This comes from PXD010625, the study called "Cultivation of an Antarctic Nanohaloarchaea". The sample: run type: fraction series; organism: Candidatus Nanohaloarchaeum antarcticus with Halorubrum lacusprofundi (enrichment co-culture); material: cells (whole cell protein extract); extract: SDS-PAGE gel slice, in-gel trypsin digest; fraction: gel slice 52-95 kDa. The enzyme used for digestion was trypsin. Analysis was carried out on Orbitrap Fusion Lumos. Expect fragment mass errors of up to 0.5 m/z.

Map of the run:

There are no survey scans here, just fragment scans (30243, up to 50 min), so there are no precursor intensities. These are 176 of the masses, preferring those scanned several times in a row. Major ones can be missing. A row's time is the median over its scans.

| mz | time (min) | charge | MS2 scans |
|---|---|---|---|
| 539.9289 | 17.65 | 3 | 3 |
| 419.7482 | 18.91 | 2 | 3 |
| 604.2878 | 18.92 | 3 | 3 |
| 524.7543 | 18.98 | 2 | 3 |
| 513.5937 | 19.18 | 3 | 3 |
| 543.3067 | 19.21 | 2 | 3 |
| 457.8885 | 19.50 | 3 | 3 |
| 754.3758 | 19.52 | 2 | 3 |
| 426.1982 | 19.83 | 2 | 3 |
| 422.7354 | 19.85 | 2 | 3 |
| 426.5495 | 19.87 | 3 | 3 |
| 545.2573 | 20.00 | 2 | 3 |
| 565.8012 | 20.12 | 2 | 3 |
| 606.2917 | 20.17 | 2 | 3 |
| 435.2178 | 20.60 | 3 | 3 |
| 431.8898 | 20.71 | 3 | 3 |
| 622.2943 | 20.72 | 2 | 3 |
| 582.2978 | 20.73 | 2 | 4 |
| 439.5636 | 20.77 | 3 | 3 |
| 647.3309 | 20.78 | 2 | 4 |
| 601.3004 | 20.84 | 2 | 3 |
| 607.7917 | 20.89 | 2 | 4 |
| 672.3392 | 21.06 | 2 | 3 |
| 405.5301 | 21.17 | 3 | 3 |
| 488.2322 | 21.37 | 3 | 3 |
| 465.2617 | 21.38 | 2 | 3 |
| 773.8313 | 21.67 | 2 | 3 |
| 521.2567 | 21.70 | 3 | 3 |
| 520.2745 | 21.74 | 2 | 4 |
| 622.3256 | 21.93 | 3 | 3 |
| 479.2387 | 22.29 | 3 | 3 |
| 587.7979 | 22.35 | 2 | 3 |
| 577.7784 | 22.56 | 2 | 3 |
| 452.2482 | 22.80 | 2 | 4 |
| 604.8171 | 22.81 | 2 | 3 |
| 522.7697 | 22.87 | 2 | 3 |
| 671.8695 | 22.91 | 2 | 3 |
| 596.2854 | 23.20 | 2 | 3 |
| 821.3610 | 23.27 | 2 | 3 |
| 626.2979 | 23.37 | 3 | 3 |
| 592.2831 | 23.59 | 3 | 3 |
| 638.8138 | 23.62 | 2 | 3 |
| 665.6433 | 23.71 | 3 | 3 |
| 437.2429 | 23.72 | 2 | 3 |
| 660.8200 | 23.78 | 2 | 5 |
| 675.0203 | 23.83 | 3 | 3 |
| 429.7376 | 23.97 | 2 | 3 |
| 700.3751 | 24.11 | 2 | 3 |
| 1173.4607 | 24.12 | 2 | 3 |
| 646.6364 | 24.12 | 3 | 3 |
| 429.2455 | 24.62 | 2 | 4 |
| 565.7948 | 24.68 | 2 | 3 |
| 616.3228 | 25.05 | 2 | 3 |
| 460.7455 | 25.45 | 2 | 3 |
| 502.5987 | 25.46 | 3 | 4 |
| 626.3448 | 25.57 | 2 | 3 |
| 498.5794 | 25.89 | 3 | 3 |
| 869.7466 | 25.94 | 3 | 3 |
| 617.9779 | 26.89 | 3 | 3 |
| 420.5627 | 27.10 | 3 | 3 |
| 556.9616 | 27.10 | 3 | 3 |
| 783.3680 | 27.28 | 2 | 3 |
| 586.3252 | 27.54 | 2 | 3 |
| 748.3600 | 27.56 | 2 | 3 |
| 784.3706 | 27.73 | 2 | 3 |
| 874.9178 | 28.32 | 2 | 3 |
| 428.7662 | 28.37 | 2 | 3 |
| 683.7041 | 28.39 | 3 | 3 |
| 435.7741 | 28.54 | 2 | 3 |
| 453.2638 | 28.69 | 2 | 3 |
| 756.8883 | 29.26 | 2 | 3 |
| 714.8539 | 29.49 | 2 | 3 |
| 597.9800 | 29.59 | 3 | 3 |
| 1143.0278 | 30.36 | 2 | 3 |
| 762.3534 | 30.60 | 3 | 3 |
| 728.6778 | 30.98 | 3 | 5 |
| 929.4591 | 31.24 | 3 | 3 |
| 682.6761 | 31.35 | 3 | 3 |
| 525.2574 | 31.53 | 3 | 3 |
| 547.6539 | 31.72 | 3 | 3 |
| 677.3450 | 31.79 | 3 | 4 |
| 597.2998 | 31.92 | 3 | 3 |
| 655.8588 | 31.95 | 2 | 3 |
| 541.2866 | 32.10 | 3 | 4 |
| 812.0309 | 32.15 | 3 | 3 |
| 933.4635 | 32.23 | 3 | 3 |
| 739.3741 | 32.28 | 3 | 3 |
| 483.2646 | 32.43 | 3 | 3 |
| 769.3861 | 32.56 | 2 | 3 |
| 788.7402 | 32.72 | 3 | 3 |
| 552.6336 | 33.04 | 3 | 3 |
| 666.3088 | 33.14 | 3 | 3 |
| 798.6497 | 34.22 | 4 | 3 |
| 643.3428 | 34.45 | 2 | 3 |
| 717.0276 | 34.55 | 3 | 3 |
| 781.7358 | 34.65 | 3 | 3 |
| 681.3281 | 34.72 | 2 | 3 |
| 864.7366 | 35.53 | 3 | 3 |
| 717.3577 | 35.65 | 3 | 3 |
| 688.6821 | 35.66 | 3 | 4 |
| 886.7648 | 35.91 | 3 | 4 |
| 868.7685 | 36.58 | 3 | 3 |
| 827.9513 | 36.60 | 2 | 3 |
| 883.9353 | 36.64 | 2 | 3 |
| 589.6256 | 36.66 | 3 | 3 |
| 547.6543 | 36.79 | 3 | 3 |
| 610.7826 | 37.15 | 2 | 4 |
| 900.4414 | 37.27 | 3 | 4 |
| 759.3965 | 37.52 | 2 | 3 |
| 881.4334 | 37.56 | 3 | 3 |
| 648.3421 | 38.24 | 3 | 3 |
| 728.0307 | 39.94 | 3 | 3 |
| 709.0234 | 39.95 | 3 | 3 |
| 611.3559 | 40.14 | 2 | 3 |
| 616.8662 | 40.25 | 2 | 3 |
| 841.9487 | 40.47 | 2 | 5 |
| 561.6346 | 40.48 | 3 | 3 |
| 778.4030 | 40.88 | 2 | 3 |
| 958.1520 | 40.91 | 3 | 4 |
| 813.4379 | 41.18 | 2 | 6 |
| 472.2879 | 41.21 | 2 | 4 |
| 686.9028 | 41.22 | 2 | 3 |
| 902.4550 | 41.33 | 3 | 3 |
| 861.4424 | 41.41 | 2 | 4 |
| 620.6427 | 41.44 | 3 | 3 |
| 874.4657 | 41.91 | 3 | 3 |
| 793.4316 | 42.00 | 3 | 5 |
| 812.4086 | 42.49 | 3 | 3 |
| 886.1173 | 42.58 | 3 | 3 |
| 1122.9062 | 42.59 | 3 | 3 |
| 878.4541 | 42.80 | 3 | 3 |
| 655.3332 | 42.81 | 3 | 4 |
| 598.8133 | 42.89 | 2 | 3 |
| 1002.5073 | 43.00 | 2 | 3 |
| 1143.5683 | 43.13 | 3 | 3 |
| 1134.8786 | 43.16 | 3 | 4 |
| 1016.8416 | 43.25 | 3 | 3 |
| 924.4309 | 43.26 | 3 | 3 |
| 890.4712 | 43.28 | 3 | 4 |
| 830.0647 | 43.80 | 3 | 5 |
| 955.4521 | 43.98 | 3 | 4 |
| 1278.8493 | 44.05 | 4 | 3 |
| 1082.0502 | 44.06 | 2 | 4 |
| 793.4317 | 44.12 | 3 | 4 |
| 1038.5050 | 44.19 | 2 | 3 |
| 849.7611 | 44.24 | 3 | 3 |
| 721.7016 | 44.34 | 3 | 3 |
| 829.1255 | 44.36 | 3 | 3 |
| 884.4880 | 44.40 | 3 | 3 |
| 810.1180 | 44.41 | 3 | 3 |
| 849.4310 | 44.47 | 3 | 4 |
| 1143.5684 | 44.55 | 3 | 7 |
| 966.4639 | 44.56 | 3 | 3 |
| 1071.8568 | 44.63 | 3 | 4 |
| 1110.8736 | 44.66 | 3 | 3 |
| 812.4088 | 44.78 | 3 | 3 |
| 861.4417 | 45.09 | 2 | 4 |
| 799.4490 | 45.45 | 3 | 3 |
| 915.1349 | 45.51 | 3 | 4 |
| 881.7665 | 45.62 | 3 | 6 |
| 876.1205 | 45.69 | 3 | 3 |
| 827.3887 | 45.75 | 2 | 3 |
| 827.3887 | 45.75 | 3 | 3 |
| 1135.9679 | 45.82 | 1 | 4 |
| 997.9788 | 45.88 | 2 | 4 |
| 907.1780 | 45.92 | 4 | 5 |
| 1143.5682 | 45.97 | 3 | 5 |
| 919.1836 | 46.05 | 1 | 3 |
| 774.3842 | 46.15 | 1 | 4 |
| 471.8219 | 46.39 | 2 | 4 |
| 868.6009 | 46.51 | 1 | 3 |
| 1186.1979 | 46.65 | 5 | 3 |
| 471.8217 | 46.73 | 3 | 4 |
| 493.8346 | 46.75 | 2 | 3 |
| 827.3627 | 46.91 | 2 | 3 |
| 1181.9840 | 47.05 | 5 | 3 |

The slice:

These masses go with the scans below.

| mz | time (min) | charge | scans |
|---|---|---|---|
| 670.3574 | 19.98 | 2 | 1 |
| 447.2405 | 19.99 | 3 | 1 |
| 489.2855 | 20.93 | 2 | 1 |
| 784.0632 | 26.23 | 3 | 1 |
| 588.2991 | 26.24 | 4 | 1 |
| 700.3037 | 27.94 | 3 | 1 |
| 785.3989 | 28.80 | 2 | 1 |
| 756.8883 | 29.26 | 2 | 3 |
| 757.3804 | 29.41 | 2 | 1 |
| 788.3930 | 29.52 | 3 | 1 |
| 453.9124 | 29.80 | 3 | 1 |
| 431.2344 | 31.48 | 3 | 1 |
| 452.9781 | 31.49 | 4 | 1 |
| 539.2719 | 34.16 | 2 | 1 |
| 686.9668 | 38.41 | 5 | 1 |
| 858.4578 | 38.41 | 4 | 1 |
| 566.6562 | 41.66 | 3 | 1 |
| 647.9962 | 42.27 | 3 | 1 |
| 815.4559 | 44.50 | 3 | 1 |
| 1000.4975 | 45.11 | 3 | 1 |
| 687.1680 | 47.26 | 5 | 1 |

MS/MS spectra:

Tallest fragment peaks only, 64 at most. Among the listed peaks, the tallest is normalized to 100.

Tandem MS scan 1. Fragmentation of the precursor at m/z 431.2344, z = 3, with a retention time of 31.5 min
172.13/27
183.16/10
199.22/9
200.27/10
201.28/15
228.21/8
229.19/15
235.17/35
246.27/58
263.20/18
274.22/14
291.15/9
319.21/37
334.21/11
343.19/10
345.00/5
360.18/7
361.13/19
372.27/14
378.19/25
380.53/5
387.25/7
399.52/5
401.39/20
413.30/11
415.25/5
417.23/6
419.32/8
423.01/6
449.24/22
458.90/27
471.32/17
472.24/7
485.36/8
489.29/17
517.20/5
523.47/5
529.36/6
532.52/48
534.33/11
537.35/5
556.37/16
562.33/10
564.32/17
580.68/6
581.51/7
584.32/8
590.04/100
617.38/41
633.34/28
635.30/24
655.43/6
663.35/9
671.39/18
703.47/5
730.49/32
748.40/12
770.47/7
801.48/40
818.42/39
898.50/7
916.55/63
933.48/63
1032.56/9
Proposed peptides: {"LDFDALKQDVK": 0.99}
Annotated peaks:
m/z 246.27: y2 +VK
m/z 361.13: y3 +D
m/z 489.29: y4 +Q
m/z 617.38: y5 +K
m/z 730.49: y6 +L
m/z 801.48: y7 +A
m/z 401.39: y7²⁺
m/z 916.55: y8 +D
m/z 458.90: y8²⁺
m/z 532.52: y9²⁺ +F
m/z 590.04: y10²⁺ +D
m/z 562.33: b5
m/z 228.21: y2-H2O
m/z 343.19: y3-H2O
m/z 471.32: y4-H2O
m/z 898.50: y8-H2O
m/z 523.47: y9-H2O²⁺
m/z 564.32: b10-H2O²⁺
m/z 229.19: b2 or y2-NH3

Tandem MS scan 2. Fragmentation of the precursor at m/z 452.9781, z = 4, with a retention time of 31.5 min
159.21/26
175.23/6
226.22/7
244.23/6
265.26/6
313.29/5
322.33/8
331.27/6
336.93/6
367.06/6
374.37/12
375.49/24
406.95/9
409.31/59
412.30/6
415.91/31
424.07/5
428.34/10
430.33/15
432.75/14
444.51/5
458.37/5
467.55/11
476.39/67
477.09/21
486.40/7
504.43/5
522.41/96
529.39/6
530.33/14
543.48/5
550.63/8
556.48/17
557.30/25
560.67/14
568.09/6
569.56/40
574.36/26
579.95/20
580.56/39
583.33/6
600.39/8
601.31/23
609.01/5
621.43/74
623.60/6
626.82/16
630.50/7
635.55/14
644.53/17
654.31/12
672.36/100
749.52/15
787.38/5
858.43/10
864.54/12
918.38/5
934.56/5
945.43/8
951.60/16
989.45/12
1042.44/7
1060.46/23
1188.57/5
Proposed peptides: {"AAREEDWSDKVLSFR": 0.99}
Annotated peaks:
m/z 175.23: y1 +R
m/z 322.33: y2 +F
m/z 409.31: y3 +S
m/z 522.41: y4 +L
m/z 621.43: y5 +V
m/z 749.52: y6 +K
m/z 375.49: y6²⁺
m/z 864.54: y7 +D
m/z 432.75: y7²⁺
m/z 951.60: y8 +S
m/z 476.39: y8²⁺
m/z 569.56: y9²⁺ +W
m/z 626.82: y10²⁺ +D
m/z 556.48: y13³⁺ +REE
m/z 428.34: b4
m/z 557.30: b5 +E
m/z 672.36: b6 +D
m/z 336.93: b6²⁺
m/z 858.43: b7 +W
m/z 945.43: b8 +S
m/z 1060.46: b9 +D
m/z 1188.57: b10 +K
m/z 644.53: b11²⁺ +V
m/z 934.56: y8-NH3
m/z 654.31: b6-H2O
m/z 1042.44: b9-H2O
m/z 635.55: b11-H2O²⁺
m/z 529.39: a5
m/z 467.55: y8-H2O²⁺ or b12³⁺
m/z 159.21: W immonium

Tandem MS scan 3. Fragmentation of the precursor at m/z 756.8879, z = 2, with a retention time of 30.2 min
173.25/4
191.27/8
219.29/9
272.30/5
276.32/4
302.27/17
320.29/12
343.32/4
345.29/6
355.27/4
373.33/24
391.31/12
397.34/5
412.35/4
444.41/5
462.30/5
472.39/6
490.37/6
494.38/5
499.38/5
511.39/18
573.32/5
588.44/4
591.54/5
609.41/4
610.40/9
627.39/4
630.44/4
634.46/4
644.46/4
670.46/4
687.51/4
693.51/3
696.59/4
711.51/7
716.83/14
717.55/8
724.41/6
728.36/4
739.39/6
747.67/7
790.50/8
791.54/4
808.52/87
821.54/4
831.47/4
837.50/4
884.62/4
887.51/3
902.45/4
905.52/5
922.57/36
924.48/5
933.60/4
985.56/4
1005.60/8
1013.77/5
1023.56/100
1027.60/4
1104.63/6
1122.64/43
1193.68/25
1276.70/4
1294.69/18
Proposed peptides: {"AFTAVTNPTVNSYK": 0.99}
Annotated peaks:
m/z 397.34: y3 +SYK
m/z 511.39: y4 +N
m/z 610.40: y5 +V
m/z 711.51: y6 +T
m/z 808.52: y7 +P
m/z 922.57: y8 +N
m/z 1023.56: y9 +T
m/z 1122.64: y10 +V
m/z 1193.68: y11 +A
m/z 1294.69: y12 +T
m/z 219.29: b2 +AF
m/z 320.29: b3 +T
m/z 391.31: b4 +A
m/z 490.37: b5 +V
m/z 591.54: b6 +T
m/z 494.38: y4-NH3
m/z 693.51: y6-H2O
m/z 790.50: y7-H2O
m/z 905.52: y8-NH3
m/z 1005.60: y9-H2O
m/z 1104.63: y10-H2O
m/z 1276.70: y12-H2O
m/z 302.27: b3-H2O
m/z 373.33: b4-H2O
m/z 472.39: b5-H2O
m/z 573.32: b6-H2O
m/z 687.51: b7-H2O
m/z 985.56: b10-NH3
m/z 191.27: a2

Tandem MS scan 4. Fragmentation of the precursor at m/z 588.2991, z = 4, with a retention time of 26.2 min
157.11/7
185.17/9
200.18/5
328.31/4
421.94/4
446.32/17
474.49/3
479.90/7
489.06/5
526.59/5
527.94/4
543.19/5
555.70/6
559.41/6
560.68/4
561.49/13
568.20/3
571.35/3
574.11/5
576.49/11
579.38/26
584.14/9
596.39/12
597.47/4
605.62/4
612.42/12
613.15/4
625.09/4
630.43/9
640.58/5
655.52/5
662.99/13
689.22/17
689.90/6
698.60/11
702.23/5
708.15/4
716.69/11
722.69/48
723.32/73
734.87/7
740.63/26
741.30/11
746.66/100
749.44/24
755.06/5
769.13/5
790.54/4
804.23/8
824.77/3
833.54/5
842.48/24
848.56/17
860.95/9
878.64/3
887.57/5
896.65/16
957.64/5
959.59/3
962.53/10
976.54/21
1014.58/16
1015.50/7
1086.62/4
Proposed peptides: {"IATTEDRQGVGAHGDPDAIGTLR": 0.99}
Annotated peaks:
m/z 446.32: y4
m/z 559.41: y5 +I
m/z 630.43: y6 +A
m/z 842.48: y8 +PD
m/z 957.64: y9 +D
m/z 1014.58: y10 +G
m/z 576.49: y11²⁺ +H
m/z 640.58: y13²⁺ +GA
m/z 689.90: y14²⁺ +V
m/z 722.69: y21³⁺
m/z 746.66: y22³⁺ +A
m/z 185.17: b2 +IA
m/z 755.06: b15²⁺
m/z 896.65: b18²⁺ +PDA
m/z 584.14: prec-H2O⁴⁺
m/z 1015.50: y10 isotope

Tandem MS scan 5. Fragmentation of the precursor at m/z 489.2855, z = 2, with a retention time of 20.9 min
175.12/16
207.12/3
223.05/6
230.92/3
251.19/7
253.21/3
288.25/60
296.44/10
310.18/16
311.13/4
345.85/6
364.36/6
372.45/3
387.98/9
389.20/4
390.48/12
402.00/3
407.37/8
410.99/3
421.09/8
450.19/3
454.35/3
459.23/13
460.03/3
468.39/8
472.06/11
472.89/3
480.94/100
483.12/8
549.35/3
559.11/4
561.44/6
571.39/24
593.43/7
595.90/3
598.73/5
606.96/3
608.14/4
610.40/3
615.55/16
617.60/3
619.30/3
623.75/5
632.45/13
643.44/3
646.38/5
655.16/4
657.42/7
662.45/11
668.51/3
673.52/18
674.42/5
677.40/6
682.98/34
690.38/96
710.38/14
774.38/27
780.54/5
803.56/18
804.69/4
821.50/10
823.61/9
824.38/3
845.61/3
Proposed peptides: {"HLRPGEIR": 0.95}
Annotated peaks:
m/z 175.12: y1 +R
m/z 288.25: y2 +I
m/z 571.39: y5 +PGE
m/z 421.09: y7²⁺ +LR
m/z 251.19: b2 +HL
m/z 407.37: b3 +R
m/z 561.44: b5 +PG
m/z 690.38: b6 +E
m/z 803.56: b7 +I
m/z 710.38: y6-NH3
m/z 823.61: y7-NH3
m/z 662.45: a6
m/z 804.69: b7 isotope

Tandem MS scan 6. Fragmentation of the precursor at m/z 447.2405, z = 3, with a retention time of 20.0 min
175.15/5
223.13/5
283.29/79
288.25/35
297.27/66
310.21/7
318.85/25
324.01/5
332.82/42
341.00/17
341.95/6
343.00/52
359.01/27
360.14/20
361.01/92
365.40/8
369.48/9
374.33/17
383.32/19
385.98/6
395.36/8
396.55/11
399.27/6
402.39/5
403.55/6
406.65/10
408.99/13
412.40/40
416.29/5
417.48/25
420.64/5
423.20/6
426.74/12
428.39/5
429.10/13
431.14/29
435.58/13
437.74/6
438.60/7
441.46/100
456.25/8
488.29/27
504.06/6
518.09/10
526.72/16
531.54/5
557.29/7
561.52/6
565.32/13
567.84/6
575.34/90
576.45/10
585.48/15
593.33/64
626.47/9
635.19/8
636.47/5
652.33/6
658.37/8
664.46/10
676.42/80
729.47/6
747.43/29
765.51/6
Proposed peptides: {"AVREHATSAEIR": 0.99}
Annotated peaks:
m/z 175.15: y1 +R
m/z 288.25: y2 +I
m/z 488.29: y4 +AE
m/z 575.34: y5 +S
m/z 676.42: y6 +T
m/z 747.43: y7 +A
m/z 585.48: y10²⁺ +REH
m/z 456.25: b4
m/z 593.33: b5 +H
m/z 297.27: b5²⁺
m/z 664.46: b6 +A
m/z 332.82: b6²⁺
m/z 765.51: b7 +T
m/z 383.32: b7²⁺
m/z 426.74: b8²⁺ +S
m/z 526.72: b10²⁺ +AE
m/z 399.27: y3-H2O
m/z 557.29: y5-H2O
m/z 658.37: y6-H2O
m/z 365.40: y7-H2O²⁺
m/z 310.21: b3-NH3
m/z 565.32: a5
m/z 374.33: y7²⁺ or b7-H2O²⁺
m/z 441.46: prec-H2O³⁺
m/z 576.45: y5 isotope

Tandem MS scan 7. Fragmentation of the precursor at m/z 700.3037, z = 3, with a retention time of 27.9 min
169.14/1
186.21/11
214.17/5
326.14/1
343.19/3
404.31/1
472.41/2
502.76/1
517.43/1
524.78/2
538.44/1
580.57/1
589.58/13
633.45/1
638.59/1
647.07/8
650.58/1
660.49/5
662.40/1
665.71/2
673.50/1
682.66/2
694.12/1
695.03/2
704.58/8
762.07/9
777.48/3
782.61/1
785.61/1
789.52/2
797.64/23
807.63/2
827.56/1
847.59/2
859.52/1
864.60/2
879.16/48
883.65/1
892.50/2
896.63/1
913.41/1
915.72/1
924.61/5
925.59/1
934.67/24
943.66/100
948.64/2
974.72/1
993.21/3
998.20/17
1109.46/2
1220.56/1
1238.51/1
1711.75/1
Proposed peptides: {"NVEYADDDERDEMLSAAR": 0.99}
Annotated peaks:
m/z 777.48: y7
m/z 524.78: y9²⁺ +RD
m/z 589.58: y10²⁺ +E
m/z 647.07: y11²⁺ +D
m/z 704.58: y12²⁺ +D
m/z 762.07: y13²⁺ +D
m/z 797.64: y14²⁺ +A
m/z 879.16: y15²⁺ +Y
m/z 943.66: y16²⁺ +E
m/z 993.21: y17²⁺ +V
m/z 214.17: b2 +NV
m/z 343.19: b3 +E
m/z 934.67: y16-H2O²⁺
m/z 186.21: a2

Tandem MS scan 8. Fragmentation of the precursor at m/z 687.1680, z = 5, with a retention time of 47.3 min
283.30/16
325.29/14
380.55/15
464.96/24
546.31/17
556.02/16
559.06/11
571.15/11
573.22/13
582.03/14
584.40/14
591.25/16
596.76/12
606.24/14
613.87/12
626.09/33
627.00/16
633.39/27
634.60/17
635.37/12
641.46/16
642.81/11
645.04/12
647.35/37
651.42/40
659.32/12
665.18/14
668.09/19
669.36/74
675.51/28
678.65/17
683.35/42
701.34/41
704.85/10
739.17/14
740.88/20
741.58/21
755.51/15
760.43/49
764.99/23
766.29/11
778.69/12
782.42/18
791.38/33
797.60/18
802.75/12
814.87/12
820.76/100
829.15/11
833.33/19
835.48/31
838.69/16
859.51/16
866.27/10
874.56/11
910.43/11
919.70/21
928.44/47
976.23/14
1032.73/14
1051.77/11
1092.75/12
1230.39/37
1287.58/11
Proposed peptides: {"VRENYEHPAATVLLTAHQALEDLVLTKNER at M+1": 0.99}
Annotated peaks:
m/z 546.31: y4
m/z 647.35: y5 +T
m/z 760.43: y6 +L
m/z 859.51: y7 +V
m/z 764.99: y13²⁺
m/z 919.70: y16²⁺ +TAH
m/z 976.23: y17²⁺ +L
m/z 651.42: y17³⁺
m/z 1032.73: y18²⁺ +L
m/z 835.48: y23³⁺
m/z 791.38: b6
m/z 928.44: b7 +H
m/z 464.96: b7²⁺
m/z 584.40: b10²⁺ +PAA
m/z 740.88: b13²⁺ +TVL
m/z 797.60: b14²⁺ +L
m/z 1051.77: b19²⁺
m/z 782.42: b21³⁺ +LE
m/z 1230.39: b22²⁺ +D
m/z 820.76: b22³⁺
m/z 910.43: b7-H2O
m/z 874.56: b16-H2O²⁺
m/z 701.34: b19³⁺ or y12²⁺
m/z 683.35: prec-H2O⁵⁺

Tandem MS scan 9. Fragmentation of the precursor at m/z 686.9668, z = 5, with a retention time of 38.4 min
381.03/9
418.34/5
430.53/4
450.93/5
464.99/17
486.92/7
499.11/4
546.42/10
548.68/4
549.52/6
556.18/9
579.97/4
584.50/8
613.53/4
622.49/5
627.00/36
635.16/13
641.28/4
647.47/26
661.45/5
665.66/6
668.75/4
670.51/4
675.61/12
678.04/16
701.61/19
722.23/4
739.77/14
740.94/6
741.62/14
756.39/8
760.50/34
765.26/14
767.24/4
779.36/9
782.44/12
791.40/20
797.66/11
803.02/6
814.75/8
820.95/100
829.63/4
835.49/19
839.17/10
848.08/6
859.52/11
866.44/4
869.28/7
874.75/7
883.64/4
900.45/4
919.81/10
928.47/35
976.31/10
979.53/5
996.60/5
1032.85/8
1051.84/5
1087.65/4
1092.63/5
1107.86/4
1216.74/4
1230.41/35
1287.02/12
Proposed peptides: {"VRENYEHPAATVLLTAHQALEDLVLTKNER": 0.99}
Annotated peaks:
m/z 418.34: y3 +NER
m/z 546.42: y4 +K
m/z 647.47: y5 +T
m/z 760.50: y6 +L
m/z 381.03: y6²⁺
m/z 859.52: y7 +V
m/z 486.92: y8²⁺ +L
m/z 1087.65: y9 +D
m/z 1216.74: y10 +E
m/z 765.26: y13²⁺ +QAL
m/z 919.81: y16²⁺ +TAH
m/z 976.31: y17²⁺ +L
m/z 1032.85: y18²⁺ +L
m/z 779.36: y21³⁺ +ATV
m/z 835.49: y23³⁺ +PA
m/z 791.40: b6
m/z 928.47: b7 +H
m/z 464.99: b7²⁺
m/z 584.50: b10²⁺ +PAA
m/z 797.66: b14²⁺
m/z 848.08: b15²⁺ +T
m/z 883.64: b16²⁺ +A
m/z 678.04: b18³⁺ +HQ
m/z 782.44: b21³⁺ +ALE
m/z 1230.41: b22²⁺ +D
m/z 1287.02: b23²⁺ +L
m/z 839.17: b15-H2O²⁺
m/z 900.45: a7
m/z 635.16: b17³⁺ or b11²⁺

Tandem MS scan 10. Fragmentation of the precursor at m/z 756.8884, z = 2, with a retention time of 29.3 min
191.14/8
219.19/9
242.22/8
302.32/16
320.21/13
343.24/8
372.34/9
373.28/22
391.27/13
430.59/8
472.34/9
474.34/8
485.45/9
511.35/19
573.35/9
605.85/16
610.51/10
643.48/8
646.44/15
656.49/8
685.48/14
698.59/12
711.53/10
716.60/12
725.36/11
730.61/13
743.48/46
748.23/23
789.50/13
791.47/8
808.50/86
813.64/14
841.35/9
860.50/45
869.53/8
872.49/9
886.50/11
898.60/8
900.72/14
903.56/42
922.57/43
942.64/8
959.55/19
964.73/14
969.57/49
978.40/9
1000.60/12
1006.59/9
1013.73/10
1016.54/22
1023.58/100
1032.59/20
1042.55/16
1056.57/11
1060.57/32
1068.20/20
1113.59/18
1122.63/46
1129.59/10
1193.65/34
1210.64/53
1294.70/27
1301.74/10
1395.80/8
The same precursor as scan 3. The peaks in common include that scan's y5, y6, y7, y8, y9, y10, y11 and y12.
Proposed peptides: {"AFTAVTNPTVNSYK": 0.99}
Annotated peaks:
m/z 511.35: y4
m/z 610.51: y5 +V
m/z 711.53: y6 +T
m/z 808.50: y7 +P
m/z 922.57: y8 +N
m/z 1023.58: y9 +T
m/z 1122.63: y10 +V
m/z 1193.65: y11 +A
m/z 1294.70: y12 +T
m/z 219.19: b2 +AF
m/z 320.21: b3 +T
m/z 391.27: b4 +A
m/z 903.56: b9
m/z 791.47: y7-NH3
m/z 1006.59: y9-NH3
m/z 302.32: b3-H2O
m/z 373.28: b4-H2O
m/z 472.34: b5-H2O
m/z 573.35: b6-H2O
m/z 886.50: b9-NH3
m/z 191.14: a2
m/z 748.23: prec-H2O²⁺

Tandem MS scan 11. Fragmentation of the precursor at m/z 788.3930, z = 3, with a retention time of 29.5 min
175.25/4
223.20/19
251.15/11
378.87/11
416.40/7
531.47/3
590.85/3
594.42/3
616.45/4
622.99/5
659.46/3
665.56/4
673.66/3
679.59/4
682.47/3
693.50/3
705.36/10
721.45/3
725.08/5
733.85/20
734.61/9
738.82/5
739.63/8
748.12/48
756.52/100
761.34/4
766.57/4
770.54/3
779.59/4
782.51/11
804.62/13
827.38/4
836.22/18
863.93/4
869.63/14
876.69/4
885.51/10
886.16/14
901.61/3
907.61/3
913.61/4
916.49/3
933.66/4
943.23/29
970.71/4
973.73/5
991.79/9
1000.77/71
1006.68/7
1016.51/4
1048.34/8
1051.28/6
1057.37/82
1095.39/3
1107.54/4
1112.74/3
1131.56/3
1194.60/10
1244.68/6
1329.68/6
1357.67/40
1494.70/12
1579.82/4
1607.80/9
Proposed peptides: {"SYLDDVSEREYHIPQDIKR": 0.99}
Annotated peaks:
m/z 175.25: y1 +R
m/z 416.40: y3 +IK
m/z 531.47: y4 +D
m/z 659.46: y5 +Q
m/z 756.52: y6 +P
m/z 378.87: y6²⁺
m/z 869.63: y7 +I
m/z 1006.68: y8 +H
m/z 836.22: y13²⁺
m/z 885.51: y14²⁺ +V
m/z 943.23: y15²⁺ +D
m/z 1000.77: y16²⁺ +D
m/z 1057.37: y17²⁺ +L
m/z 705.36: y17³⁺
m/z 251.15: b2 +SY
m/z 594.42: b5 +LDD
m/z 693.50: b6 +V
m/z 1194.60: b10
m/z 1357.67: b11 +Y
m/z 679.59: b11²⁺
m/z 1494.70: b12 +H
m/z 748.12: b12²⁺
m/z 1607.80: b13 +I
m/z 804.62: b13²⁺
m/z 1095.39: b18²⁺
m/z 876.69: y14-H2O²⁺
m/z 991.79: y16-H2O²⁺
m/z 1048.34: y17-H2O²⁺
m/z 223.20: a2
m/z 782.51: prec-H2O³⁺

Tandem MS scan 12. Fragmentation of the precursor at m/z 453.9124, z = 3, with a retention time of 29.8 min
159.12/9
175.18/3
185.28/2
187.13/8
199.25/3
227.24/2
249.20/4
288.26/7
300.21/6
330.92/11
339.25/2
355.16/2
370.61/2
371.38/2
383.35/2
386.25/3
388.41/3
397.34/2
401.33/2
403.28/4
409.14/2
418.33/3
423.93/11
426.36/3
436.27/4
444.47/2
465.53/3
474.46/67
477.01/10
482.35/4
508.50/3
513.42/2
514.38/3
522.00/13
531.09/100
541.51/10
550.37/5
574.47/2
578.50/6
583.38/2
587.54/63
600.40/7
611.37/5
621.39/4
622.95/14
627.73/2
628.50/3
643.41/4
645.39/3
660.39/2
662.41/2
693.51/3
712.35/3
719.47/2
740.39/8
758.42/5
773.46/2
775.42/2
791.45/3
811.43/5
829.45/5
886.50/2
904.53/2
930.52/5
Proposed peptides: {"DALLTADELSRR": 0.99}
Annotated peaks:
m/z 175.18: y1 +R
m/z 418.33: y3 +SR
m/z 660.39: y5 +EL
m/z 330.92: y5²⁺
m/z 775.42: y6 +D
m/z 388.41: y6²⁺
m/z 423.93: y7²⁺ +A
m/z 474.46: y8²⁺ +T
m/z 531.09: y9²⁺ +L
m/z 587.54: y10²⁺ +L
m/z 622.95: y11²⁺ +A
m/z 187.13: b2 +DA
m/z 300.21: b3 +L
m/z 829.45: b8
m/z 513.42: y4-H2O
m/z 643.41: y5-NH3
m/z 758.42: y6-NH3
m/z 930.52: y8-NH3
m/z 522.00: y9-H2O²⁺
m/z 811.43: b8-H2O
m/z 159.12: a2

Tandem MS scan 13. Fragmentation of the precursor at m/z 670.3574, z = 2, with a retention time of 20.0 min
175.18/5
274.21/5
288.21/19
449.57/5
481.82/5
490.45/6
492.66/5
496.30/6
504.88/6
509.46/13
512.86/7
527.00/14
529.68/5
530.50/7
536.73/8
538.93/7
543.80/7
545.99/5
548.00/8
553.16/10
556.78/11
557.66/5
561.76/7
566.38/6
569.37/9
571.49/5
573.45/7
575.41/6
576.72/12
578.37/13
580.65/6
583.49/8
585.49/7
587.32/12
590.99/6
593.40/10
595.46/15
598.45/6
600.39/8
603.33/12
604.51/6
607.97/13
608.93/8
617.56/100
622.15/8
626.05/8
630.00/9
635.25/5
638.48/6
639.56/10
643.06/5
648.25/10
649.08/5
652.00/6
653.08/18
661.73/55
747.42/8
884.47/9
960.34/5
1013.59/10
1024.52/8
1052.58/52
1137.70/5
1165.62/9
The same neutral mass as scan 6, at another charge and at about the same time. Recurring here: scan 6's b5, b10²⁺, y1, y2 and y10²⁺.
Proposed peptides: {"AVREHATSAEIR": 0.99}
Annotated peaks:
m/z 175.18: y1 +R
m/z 288.21: y2 +I
m/z 884.47: y8
m/z 1013.59: y9 +E
m/z 585.49: y10²⁺ +R
m/z 593.40: b5
m/z 1052.58: b10
m/z 527.00: b10²⁺
m/z 1165.62: b11 +I
m/z 583.49: b11²⁺
m/z 626.05: y11-H2O²⁺
m/z 1024.52: a10
m/z 1137.70: a11
m/z 661.73: prec-H2O²⁺

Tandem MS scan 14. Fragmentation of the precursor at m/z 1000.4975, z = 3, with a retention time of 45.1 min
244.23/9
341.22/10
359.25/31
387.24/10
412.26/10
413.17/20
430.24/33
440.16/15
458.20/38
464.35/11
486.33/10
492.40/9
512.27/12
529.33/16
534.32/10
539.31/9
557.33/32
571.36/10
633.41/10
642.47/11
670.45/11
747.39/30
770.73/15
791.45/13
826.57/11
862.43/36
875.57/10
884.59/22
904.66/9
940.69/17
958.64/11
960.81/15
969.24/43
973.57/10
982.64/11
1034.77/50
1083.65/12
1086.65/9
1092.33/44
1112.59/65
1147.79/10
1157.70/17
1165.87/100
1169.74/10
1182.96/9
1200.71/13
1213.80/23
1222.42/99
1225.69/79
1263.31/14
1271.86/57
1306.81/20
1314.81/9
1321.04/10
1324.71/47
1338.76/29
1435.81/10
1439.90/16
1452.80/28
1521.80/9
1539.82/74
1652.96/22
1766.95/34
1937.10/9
Proposed peptides: {"AGDDVVIFDMGLNLSQVLIHDNVETER": 0.99}
Annotated peaks:
m/z 534.32: y4
m/z 633.41: y5 +V
m/z 747.39: y6 +N
m/z 862.43: y7 +D
m/z 1112.59: y9 +IH
m/z 1225.69: y10 +L
m/z 1324.71: y11 +V
m/z 1452.80: y12 +Q
m/z 1539.82: y13 +S
m/z 770.73: y13²⁺
m/z 1652.96: y14 +L
m/z 1766.95: y15 +N
m/z 940.69: y16²⁺ +L
m/z 1937.10: y17 +G
m/z 969.24: y17²⁺
m/z 1034.77: y18²⁺ +M
m/z 1092.33: y19²⁺ +D
m/z 1165.87: y20²⁺ +F
m/z 1222.42: y21²⁺ +I
m/z 1271.86: y22²⁺ +V
m/z 1321.04: y23²⁺ +V
m/z 244.23: b3 +AGD
m/z 359.25: b4 +D
m/z 458.20: b5 +V
m/z 557.33: b6 +V
m/z 670.45: b7 +I
m/z 387.24: y3-H2O
m/z 1306.81: y11-H2O
m/z 1435.81: y12-NH3
m/z 1521.80: y13-H2O
m/z 341.22: b4-H2O
m/z 440.16: b5-H2O
m/z 539.31: b6-H2O
m/z 430.24: a5
m/z 529.33: a6

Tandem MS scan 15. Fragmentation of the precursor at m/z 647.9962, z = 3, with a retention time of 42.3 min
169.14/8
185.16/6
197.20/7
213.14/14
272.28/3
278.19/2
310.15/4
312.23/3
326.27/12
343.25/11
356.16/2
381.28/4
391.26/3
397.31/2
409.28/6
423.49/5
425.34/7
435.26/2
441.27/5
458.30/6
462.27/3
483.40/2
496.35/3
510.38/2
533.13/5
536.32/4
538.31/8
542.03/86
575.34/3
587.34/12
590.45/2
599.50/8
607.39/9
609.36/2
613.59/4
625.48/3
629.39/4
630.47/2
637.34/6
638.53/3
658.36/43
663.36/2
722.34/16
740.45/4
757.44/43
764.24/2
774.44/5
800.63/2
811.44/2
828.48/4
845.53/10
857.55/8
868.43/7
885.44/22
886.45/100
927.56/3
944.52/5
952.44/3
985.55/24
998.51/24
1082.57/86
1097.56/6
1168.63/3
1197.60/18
Proposed peptides: {"YNLALAQAVLYDATEMR": 0.99}
Annotated peaks:
m/z 435.26: y3 +EMR
m/z 536.32: y4 +T
m/z 607.39: y5 +A
m/z 722.34: y6 +D
m/z 885.44: y7 +Y
m/z 998.51: y8 +L
m/z 1097.56: y9 +V
m/z 1168.63: y10 +A
m/z 278.19: b2 +YN
m/z 391.26: b3 +L
m/z 462.27: b4 +A
m/z 575.34: b5 +L
m/z 774.44: b7 +AQ
m/z 845.53: b8 +A
m/z 944.52: b9 +V
m/z 868.43: y7-NH3
m/z 629.39: b6-NH3
m/z 757.44: b7-NH3
m/z 828.48: b8-NH3
m/z 927.56: b9-NH3

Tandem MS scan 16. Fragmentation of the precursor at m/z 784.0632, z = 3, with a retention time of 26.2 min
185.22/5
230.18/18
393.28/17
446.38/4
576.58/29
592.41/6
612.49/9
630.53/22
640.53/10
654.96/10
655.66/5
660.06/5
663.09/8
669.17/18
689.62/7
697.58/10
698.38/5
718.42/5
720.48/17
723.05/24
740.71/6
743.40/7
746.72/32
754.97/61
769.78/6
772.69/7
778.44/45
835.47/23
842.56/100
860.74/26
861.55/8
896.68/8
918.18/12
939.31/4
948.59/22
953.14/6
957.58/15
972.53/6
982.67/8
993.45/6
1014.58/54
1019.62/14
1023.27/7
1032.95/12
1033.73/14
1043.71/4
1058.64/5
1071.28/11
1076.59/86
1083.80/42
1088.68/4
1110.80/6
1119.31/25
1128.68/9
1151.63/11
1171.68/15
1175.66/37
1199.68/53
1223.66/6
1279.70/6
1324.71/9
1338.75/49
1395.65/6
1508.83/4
The same neutral mass as scan 4, at another charge and at about the same time. The peaks in common include that scan's y6, y8, y9, y10, y11²⁺, y13²⁺, y21³⁺ and y22³⁺.
Proposed peptides: {"IATTEDRQGVGAHGDPDAIGTLR": 0.99}
Annotated peaks:
m/z 446.38: y4
m/z 630.53: y6 +AI
m/z 842.56: y8 +PD
m/z 957.58: y9 +D
m/z 1014.58: y10 +G
m/z 1151.63: y11 +H
m/z 576.58: y11²⁺
m/z 1279.70: y13 +GA
m/z 640.53: y13²⁺
m/z 718.42: y15²⁺ +GV
m/z 860.74: y17²⁺ +RQ
m/z 918.18: y18²⁺ +D
m/z 982.67: y19²⁺ +E
m/z 655.66: y19³⁺
m/z 1032.95: y20²⁺ +T
m/z 1083.80: y21²⁺ +T
m/z 723.05: y21³⁺
m/z 1119.31: y22²⁺ +A
m/z 746.72: y22³⁺
m/z 185.22: b2 +IA
m/z 972.53: b9
m/z 1128.68: b11 +VG
m/z 1199.68: b12 +A
m/z 669.17: b13²⁺ +H
m/z 697.58: b14²⁺ +G
m/z 1508.83: b15 +D
m/z 754.97: b15²⁺
m/z 896.68: b18²⁺ +PDA
m/z 953.14: b19²⁺ +I
m/z 654.96: b20³⁺ +G
m/z 1088.68: b22²⁺ +TL
m/z 660.06: b13-H2O²⁺
m/z 1023.27: b21-H2O²⁺
m/z 1043.71: a10
m/z 1171.68: a12
m/z 778.44: prec-H2O³⁺

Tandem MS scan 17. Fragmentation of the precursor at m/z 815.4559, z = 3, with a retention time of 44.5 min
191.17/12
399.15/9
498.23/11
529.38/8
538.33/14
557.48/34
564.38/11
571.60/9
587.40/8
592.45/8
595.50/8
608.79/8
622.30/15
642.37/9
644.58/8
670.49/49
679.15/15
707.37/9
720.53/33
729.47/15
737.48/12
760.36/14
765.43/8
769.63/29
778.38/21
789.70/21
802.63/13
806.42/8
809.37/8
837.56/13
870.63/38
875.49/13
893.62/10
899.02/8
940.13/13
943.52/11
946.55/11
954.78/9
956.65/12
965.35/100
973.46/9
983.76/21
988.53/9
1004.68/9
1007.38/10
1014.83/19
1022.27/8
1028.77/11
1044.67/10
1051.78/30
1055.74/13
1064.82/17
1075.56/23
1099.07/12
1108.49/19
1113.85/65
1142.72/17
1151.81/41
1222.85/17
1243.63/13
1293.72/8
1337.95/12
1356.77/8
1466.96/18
Proposed peptides: {"AFPTVPVEHEDAPALTVLGVLLR": 0.99}
Annotated peaks:
m/z 557.48: y5
m/z 670.49: y6 +L
m/z 769.63: y7 +V
m/z 870.63: y8 +T
m/z 983.76: y9 +L
m/z 1151.81: y11 +PA
m/z 1222.85: y12 +A
m/z 1337.95: y13 +D
m/z 1466.96: y14 +E
m/z 802.63: y15²⁺ +H
m/z 965.35: y18²⁺ +PVE
m/z 1014.83: y19²⁺ +V
m/z 1113.85: y21²⁺ +PT
m/z 1293.72: b12
m/z 595.50: b6-H2O
m/z 191.17: a2

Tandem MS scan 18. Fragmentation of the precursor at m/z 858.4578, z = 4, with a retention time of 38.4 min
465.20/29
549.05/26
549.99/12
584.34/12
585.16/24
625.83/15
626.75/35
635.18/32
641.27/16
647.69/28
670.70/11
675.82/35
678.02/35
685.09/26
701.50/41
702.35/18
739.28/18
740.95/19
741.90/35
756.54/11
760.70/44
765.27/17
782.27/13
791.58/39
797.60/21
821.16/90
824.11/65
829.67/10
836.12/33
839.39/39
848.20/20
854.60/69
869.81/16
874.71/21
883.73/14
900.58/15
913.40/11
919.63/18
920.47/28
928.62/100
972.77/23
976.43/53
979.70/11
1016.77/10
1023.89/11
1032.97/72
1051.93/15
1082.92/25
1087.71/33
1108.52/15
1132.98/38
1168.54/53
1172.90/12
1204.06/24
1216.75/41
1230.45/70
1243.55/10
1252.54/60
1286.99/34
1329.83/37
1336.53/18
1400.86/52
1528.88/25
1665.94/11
The same neutral mass as scan 9, in a different charge state and at about the same time. Recurring here: that scan's b23²⁺, y6, y9, y10, y13²⁺, y16²⁺, y17²⁺ and y18²⁺.
Proposed peptides: {"VRENYEHPAATVLLTAHQALEDLVLTKNER": 0.99}
Annotated peaks:
m/z 760.70: y6
m/z 972.77: y8 +LV
m/z 1087.71: y9 +D
m/z 1216.75: y10 +E
m/z 1329.83: y11 +L
m/z 1400.86: y12 +A
m/z 1528.88: y13 +Q
m/z 765.27: y13²⁺
m/z 1665.94: y14 +H
m/z 919.63: y16²⁺ +TA
m/z 976.43: y17²⁺ +L
m/z 1032.97: y18²⁺ +L
m/z 1132.98: y20²⁺ +TV
m/z 1168.54: y21²⁺ +A
m/z 1204.06: y22²⁺ +A
m/z 1252.54: y23²⁺ +P
m/z 791.58: b6
m/z 928.62: b7 +H
m/z 549.05: b9²⁺ +PA
m/z 584.34: b10²⁺ +A
m/z 740.95: b13²⁺ +TVL
m/z 797.60: b14²⁺ +L
m/z 848.20: b15²⁺ +T
m/z 883.73: b16²⁺ +A
m/z 678.02: b18³⁺ +HQ
m/z 1051.93: b19²⁺ +A
m/z 1108.52: b20²⁺ +L
m/z 739.28: b20³⁺
m/z 1172.90: b21²⁺ +E
m/z 782.27: b21³⁺
m/z 1230.45: b22²⁺ +D
m/z 1286.99: b23²⁺ +L
m/z 1336.53: b24²⁺ +V
m/z 1023.89: y18-H2O²⁺
m/z 874.71: b16-H2O²⁺
m/z 635.18: b11²⁺ or b17³⁺

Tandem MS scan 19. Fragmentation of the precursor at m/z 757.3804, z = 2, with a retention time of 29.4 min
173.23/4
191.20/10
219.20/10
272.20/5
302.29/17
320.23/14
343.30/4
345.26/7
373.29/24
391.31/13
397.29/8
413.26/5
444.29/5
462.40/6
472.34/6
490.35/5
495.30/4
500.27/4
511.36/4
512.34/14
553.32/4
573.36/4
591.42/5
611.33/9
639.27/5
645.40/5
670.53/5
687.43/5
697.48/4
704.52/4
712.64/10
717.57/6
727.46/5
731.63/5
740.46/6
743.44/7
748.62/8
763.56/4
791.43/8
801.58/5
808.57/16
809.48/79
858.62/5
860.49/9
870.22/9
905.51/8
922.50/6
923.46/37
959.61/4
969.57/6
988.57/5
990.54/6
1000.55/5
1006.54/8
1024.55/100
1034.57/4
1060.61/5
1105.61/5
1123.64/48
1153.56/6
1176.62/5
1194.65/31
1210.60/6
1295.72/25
Relative to scan 10, this peptide measures about 0.98 Da heavier. Recurring here: scan 10's b2, b3 and b4.
Proposed peptides: {"AFTAVTNPTVN[+0.9840]SYK": 0.98}
Annotated peaks:
m/z 397.29: y3 +SYK
m/z 512.34: y4 +N[+0.9840]
m/z 611.33: y5 +V
m/z 809.48: y7 +PT
m/z 923.46: y8 +N
m/z 1024.55: y9 +T
m/z 1123.64: y10 +V
m/z 1194.65: y11 +A
m/z 1295.72: y12 +T
m/z 219.20: b2 +AF
m/z 320.23: b3 +T
m/z 391.31: b4 +A
m/z 490.35: b5 +V
m/z 591.42: b6 +T
m/z 495.30: y4-NH3
m/z 791.43: y7-H2O
m/z 905.51: y8-H2O
m/z 1006.54: y9-H2O
m/z 1105.61: y10-H2O
m/z 302.29: b3-H2O
m/z 373.29: b4-H2O
m/z 472.34: b5-H2O
m/z 573.36: b6-H2O
m/z 687.43: b7-H2O
m/z 191.20: a2
m/z 748.62: prec-H2O²⁺

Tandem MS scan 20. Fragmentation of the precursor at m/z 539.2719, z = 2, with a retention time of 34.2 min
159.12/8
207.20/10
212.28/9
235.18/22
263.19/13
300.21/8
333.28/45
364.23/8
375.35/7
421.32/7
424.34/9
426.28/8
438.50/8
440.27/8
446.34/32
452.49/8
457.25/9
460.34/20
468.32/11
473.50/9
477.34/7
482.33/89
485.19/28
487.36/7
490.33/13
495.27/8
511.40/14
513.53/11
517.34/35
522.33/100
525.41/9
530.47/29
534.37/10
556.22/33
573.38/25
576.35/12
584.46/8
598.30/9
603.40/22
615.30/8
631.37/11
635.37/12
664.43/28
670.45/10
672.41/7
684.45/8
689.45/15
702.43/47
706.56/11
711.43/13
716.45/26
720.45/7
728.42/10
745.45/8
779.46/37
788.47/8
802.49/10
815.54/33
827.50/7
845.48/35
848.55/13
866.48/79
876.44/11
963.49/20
Proposed peptides: {"NPSDFALWK": 0.99}
Annotated peaks:
m/z 333.28: y2 +WK
m/z 446.34: y3 +L
m/z 517.34: y4 +A
m/z 664.43: y5 +F
m/z 779.46: y6 +D
m/z 866.48: y7 +S
m/z 963.49: y8 +P
m/z 482.33: y8²⁺
m/z 212.28: b2 +NP
m/z 745.45: b7
m/z 615.30: b6-NH3
m/z 728.42: b7-NH3
m/z 530.47: prec-H2O²⁺
m/z 159.12: W immonium

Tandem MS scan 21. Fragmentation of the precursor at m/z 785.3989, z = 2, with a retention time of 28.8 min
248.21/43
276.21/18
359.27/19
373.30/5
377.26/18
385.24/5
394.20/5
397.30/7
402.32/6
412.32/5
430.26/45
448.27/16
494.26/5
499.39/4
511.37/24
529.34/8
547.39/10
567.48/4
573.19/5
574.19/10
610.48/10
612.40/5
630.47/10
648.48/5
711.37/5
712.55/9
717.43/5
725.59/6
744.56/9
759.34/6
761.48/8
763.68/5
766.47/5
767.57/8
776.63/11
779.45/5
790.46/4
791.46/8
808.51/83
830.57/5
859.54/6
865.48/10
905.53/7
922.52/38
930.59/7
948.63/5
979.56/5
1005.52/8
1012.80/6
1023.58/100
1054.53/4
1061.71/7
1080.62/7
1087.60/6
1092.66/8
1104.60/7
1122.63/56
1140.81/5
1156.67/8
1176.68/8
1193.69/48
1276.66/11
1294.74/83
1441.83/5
Against scan 10, the neutral mass is about 57.02 Da heavier. Shared peaks include scan 10's y5, y6, y7, y8, y9, y10, y11 and y12. Shifted by that mass: scan 10's b2 to 276.21, b3 to 377.26, b4 to 448.27.
Proposed peptides: {"[+57.0215]-AFTAVTNPTVNSYK": 0.75}
Annotated peaks:
m/z 397.30: y3 +SYK
m/z 511.37: y4 +N
m/z 610.48: y5 +V
m/z 711.37: y6 +T
m/z 808.51: y7 +P
m/z 922.52: y8 +N
m/z 1023.58: y9 +T
m/z 1122.63: y10 +V
m/z 1193.69: y11 +A
m/z 1294.74: y12 +T
m/z 1441.83: y13 +F
m/z 276.21: b2 +[+57.0215]-AF
m/z 377.26: b3 +T
m/z 448.27: b4 +A
m/z 547.39: b5 +V
m/z 648.48: b6 +T
m/z 859.54: b8 +NP
m/z 494.26: y4-NH3
m/z 790.46: y7-H2O
m/z 791.46: y7-NH3
m/z 905.53: y8-NH3
m/z 1005.52: y9-H2O
m/z 1104.60: y10-H2O
m/z 1176.68: y11-NH3
m/z 1276.66: y12-H2O
m/z 712.55: y13-H2O²⁺
m/z 359.27: b3-H2O
m/z 430.26: b4-H2O
m/z 529.34: b5-H2O
m/z 630.47: b6-H2O
m/z 744.56: b7-H2O
m/z 1156.67: b11-NH3
m/z 248.21: a2
m/z 776.63: prec-H2O²⁺

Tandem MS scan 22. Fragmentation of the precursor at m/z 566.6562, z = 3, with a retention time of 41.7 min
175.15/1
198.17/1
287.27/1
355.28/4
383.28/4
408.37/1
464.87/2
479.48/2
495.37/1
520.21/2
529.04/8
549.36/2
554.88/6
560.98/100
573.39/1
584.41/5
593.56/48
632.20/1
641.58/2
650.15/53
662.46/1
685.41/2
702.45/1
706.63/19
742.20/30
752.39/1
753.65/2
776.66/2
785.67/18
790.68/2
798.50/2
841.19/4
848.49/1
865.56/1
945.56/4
Proposed peptides: {"QSALIEQLIEELRR": 0.99}
Annotated peaks:
m/z 464.87: y7²⁺
m/z 529.04: y8²⁺ +Q
m/z 593.56: y9²⁺ +E
m/z 650.15: y10²⁺ +I
m/z 706.63: y11²⁺ +L
m/z 742.20: y12²⁺ +A
m/z 785.67: y13²⁺ +S
m/z 685.41: y5-NH3
m/z 584.41: y9-H2O²⁺
m/z 776.66: y13-H2O²⁺
m/z 383.28: b4-NH3
m/z 753.65: b13-H2O²⁺
m/z 560.98: prec-H2O³⁺

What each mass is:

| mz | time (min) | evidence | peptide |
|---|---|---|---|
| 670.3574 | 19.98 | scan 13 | AVREHATSAEIR |
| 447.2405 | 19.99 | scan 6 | AVREHATSAEIR |
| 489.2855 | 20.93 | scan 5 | HLRPGEIR |
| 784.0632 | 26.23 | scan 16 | IATTEDRQGVGAHGDPDAIGTLR |
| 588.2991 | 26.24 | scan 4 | IATTEDRQGVGAHGDPDAIGTLR |
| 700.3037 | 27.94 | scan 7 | NVEYADDDERDEMLSAAR |
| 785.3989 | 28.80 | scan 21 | [+57.0215]-AFTAVTNPTVNSYK (uncertain) |
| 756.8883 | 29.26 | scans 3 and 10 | AFTAVTNPTVNSYK |
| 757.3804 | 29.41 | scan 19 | AFTAVTNPTVN[+0.9840]SYK |
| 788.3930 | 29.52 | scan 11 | SYLDDVSEREYHIPQDIKR |
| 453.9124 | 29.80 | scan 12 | DALLTADELSRR |
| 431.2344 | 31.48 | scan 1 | LDFDALKQDVK |
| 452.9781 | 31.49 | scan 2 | AAREEDWSDKVLSFR |
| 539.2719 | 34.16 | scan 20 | NPSDFALWK |
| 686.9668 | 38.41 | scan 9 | VRENYEHPAATVLLTAHQALEDLVLTKNER |
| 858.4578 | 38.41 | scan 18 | VRENYEHPAATVLLTAHQALEDLVLTKNER |
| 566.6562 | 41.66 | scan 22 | QSALIEQLIEELRR |
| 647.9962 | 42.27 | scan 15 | YNLALAQAVLYDATEMR |
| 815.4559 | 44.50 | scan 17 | AFPTVPVEHEDAPALTVLGVLLR |
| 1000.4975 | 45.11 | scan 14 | AGDDVVIFDMGLNLSQVLIHDNVETER |
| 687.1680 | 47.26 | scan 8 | VRENYEHPAATVLLTAHQALEDLVLTKNER at M+1 |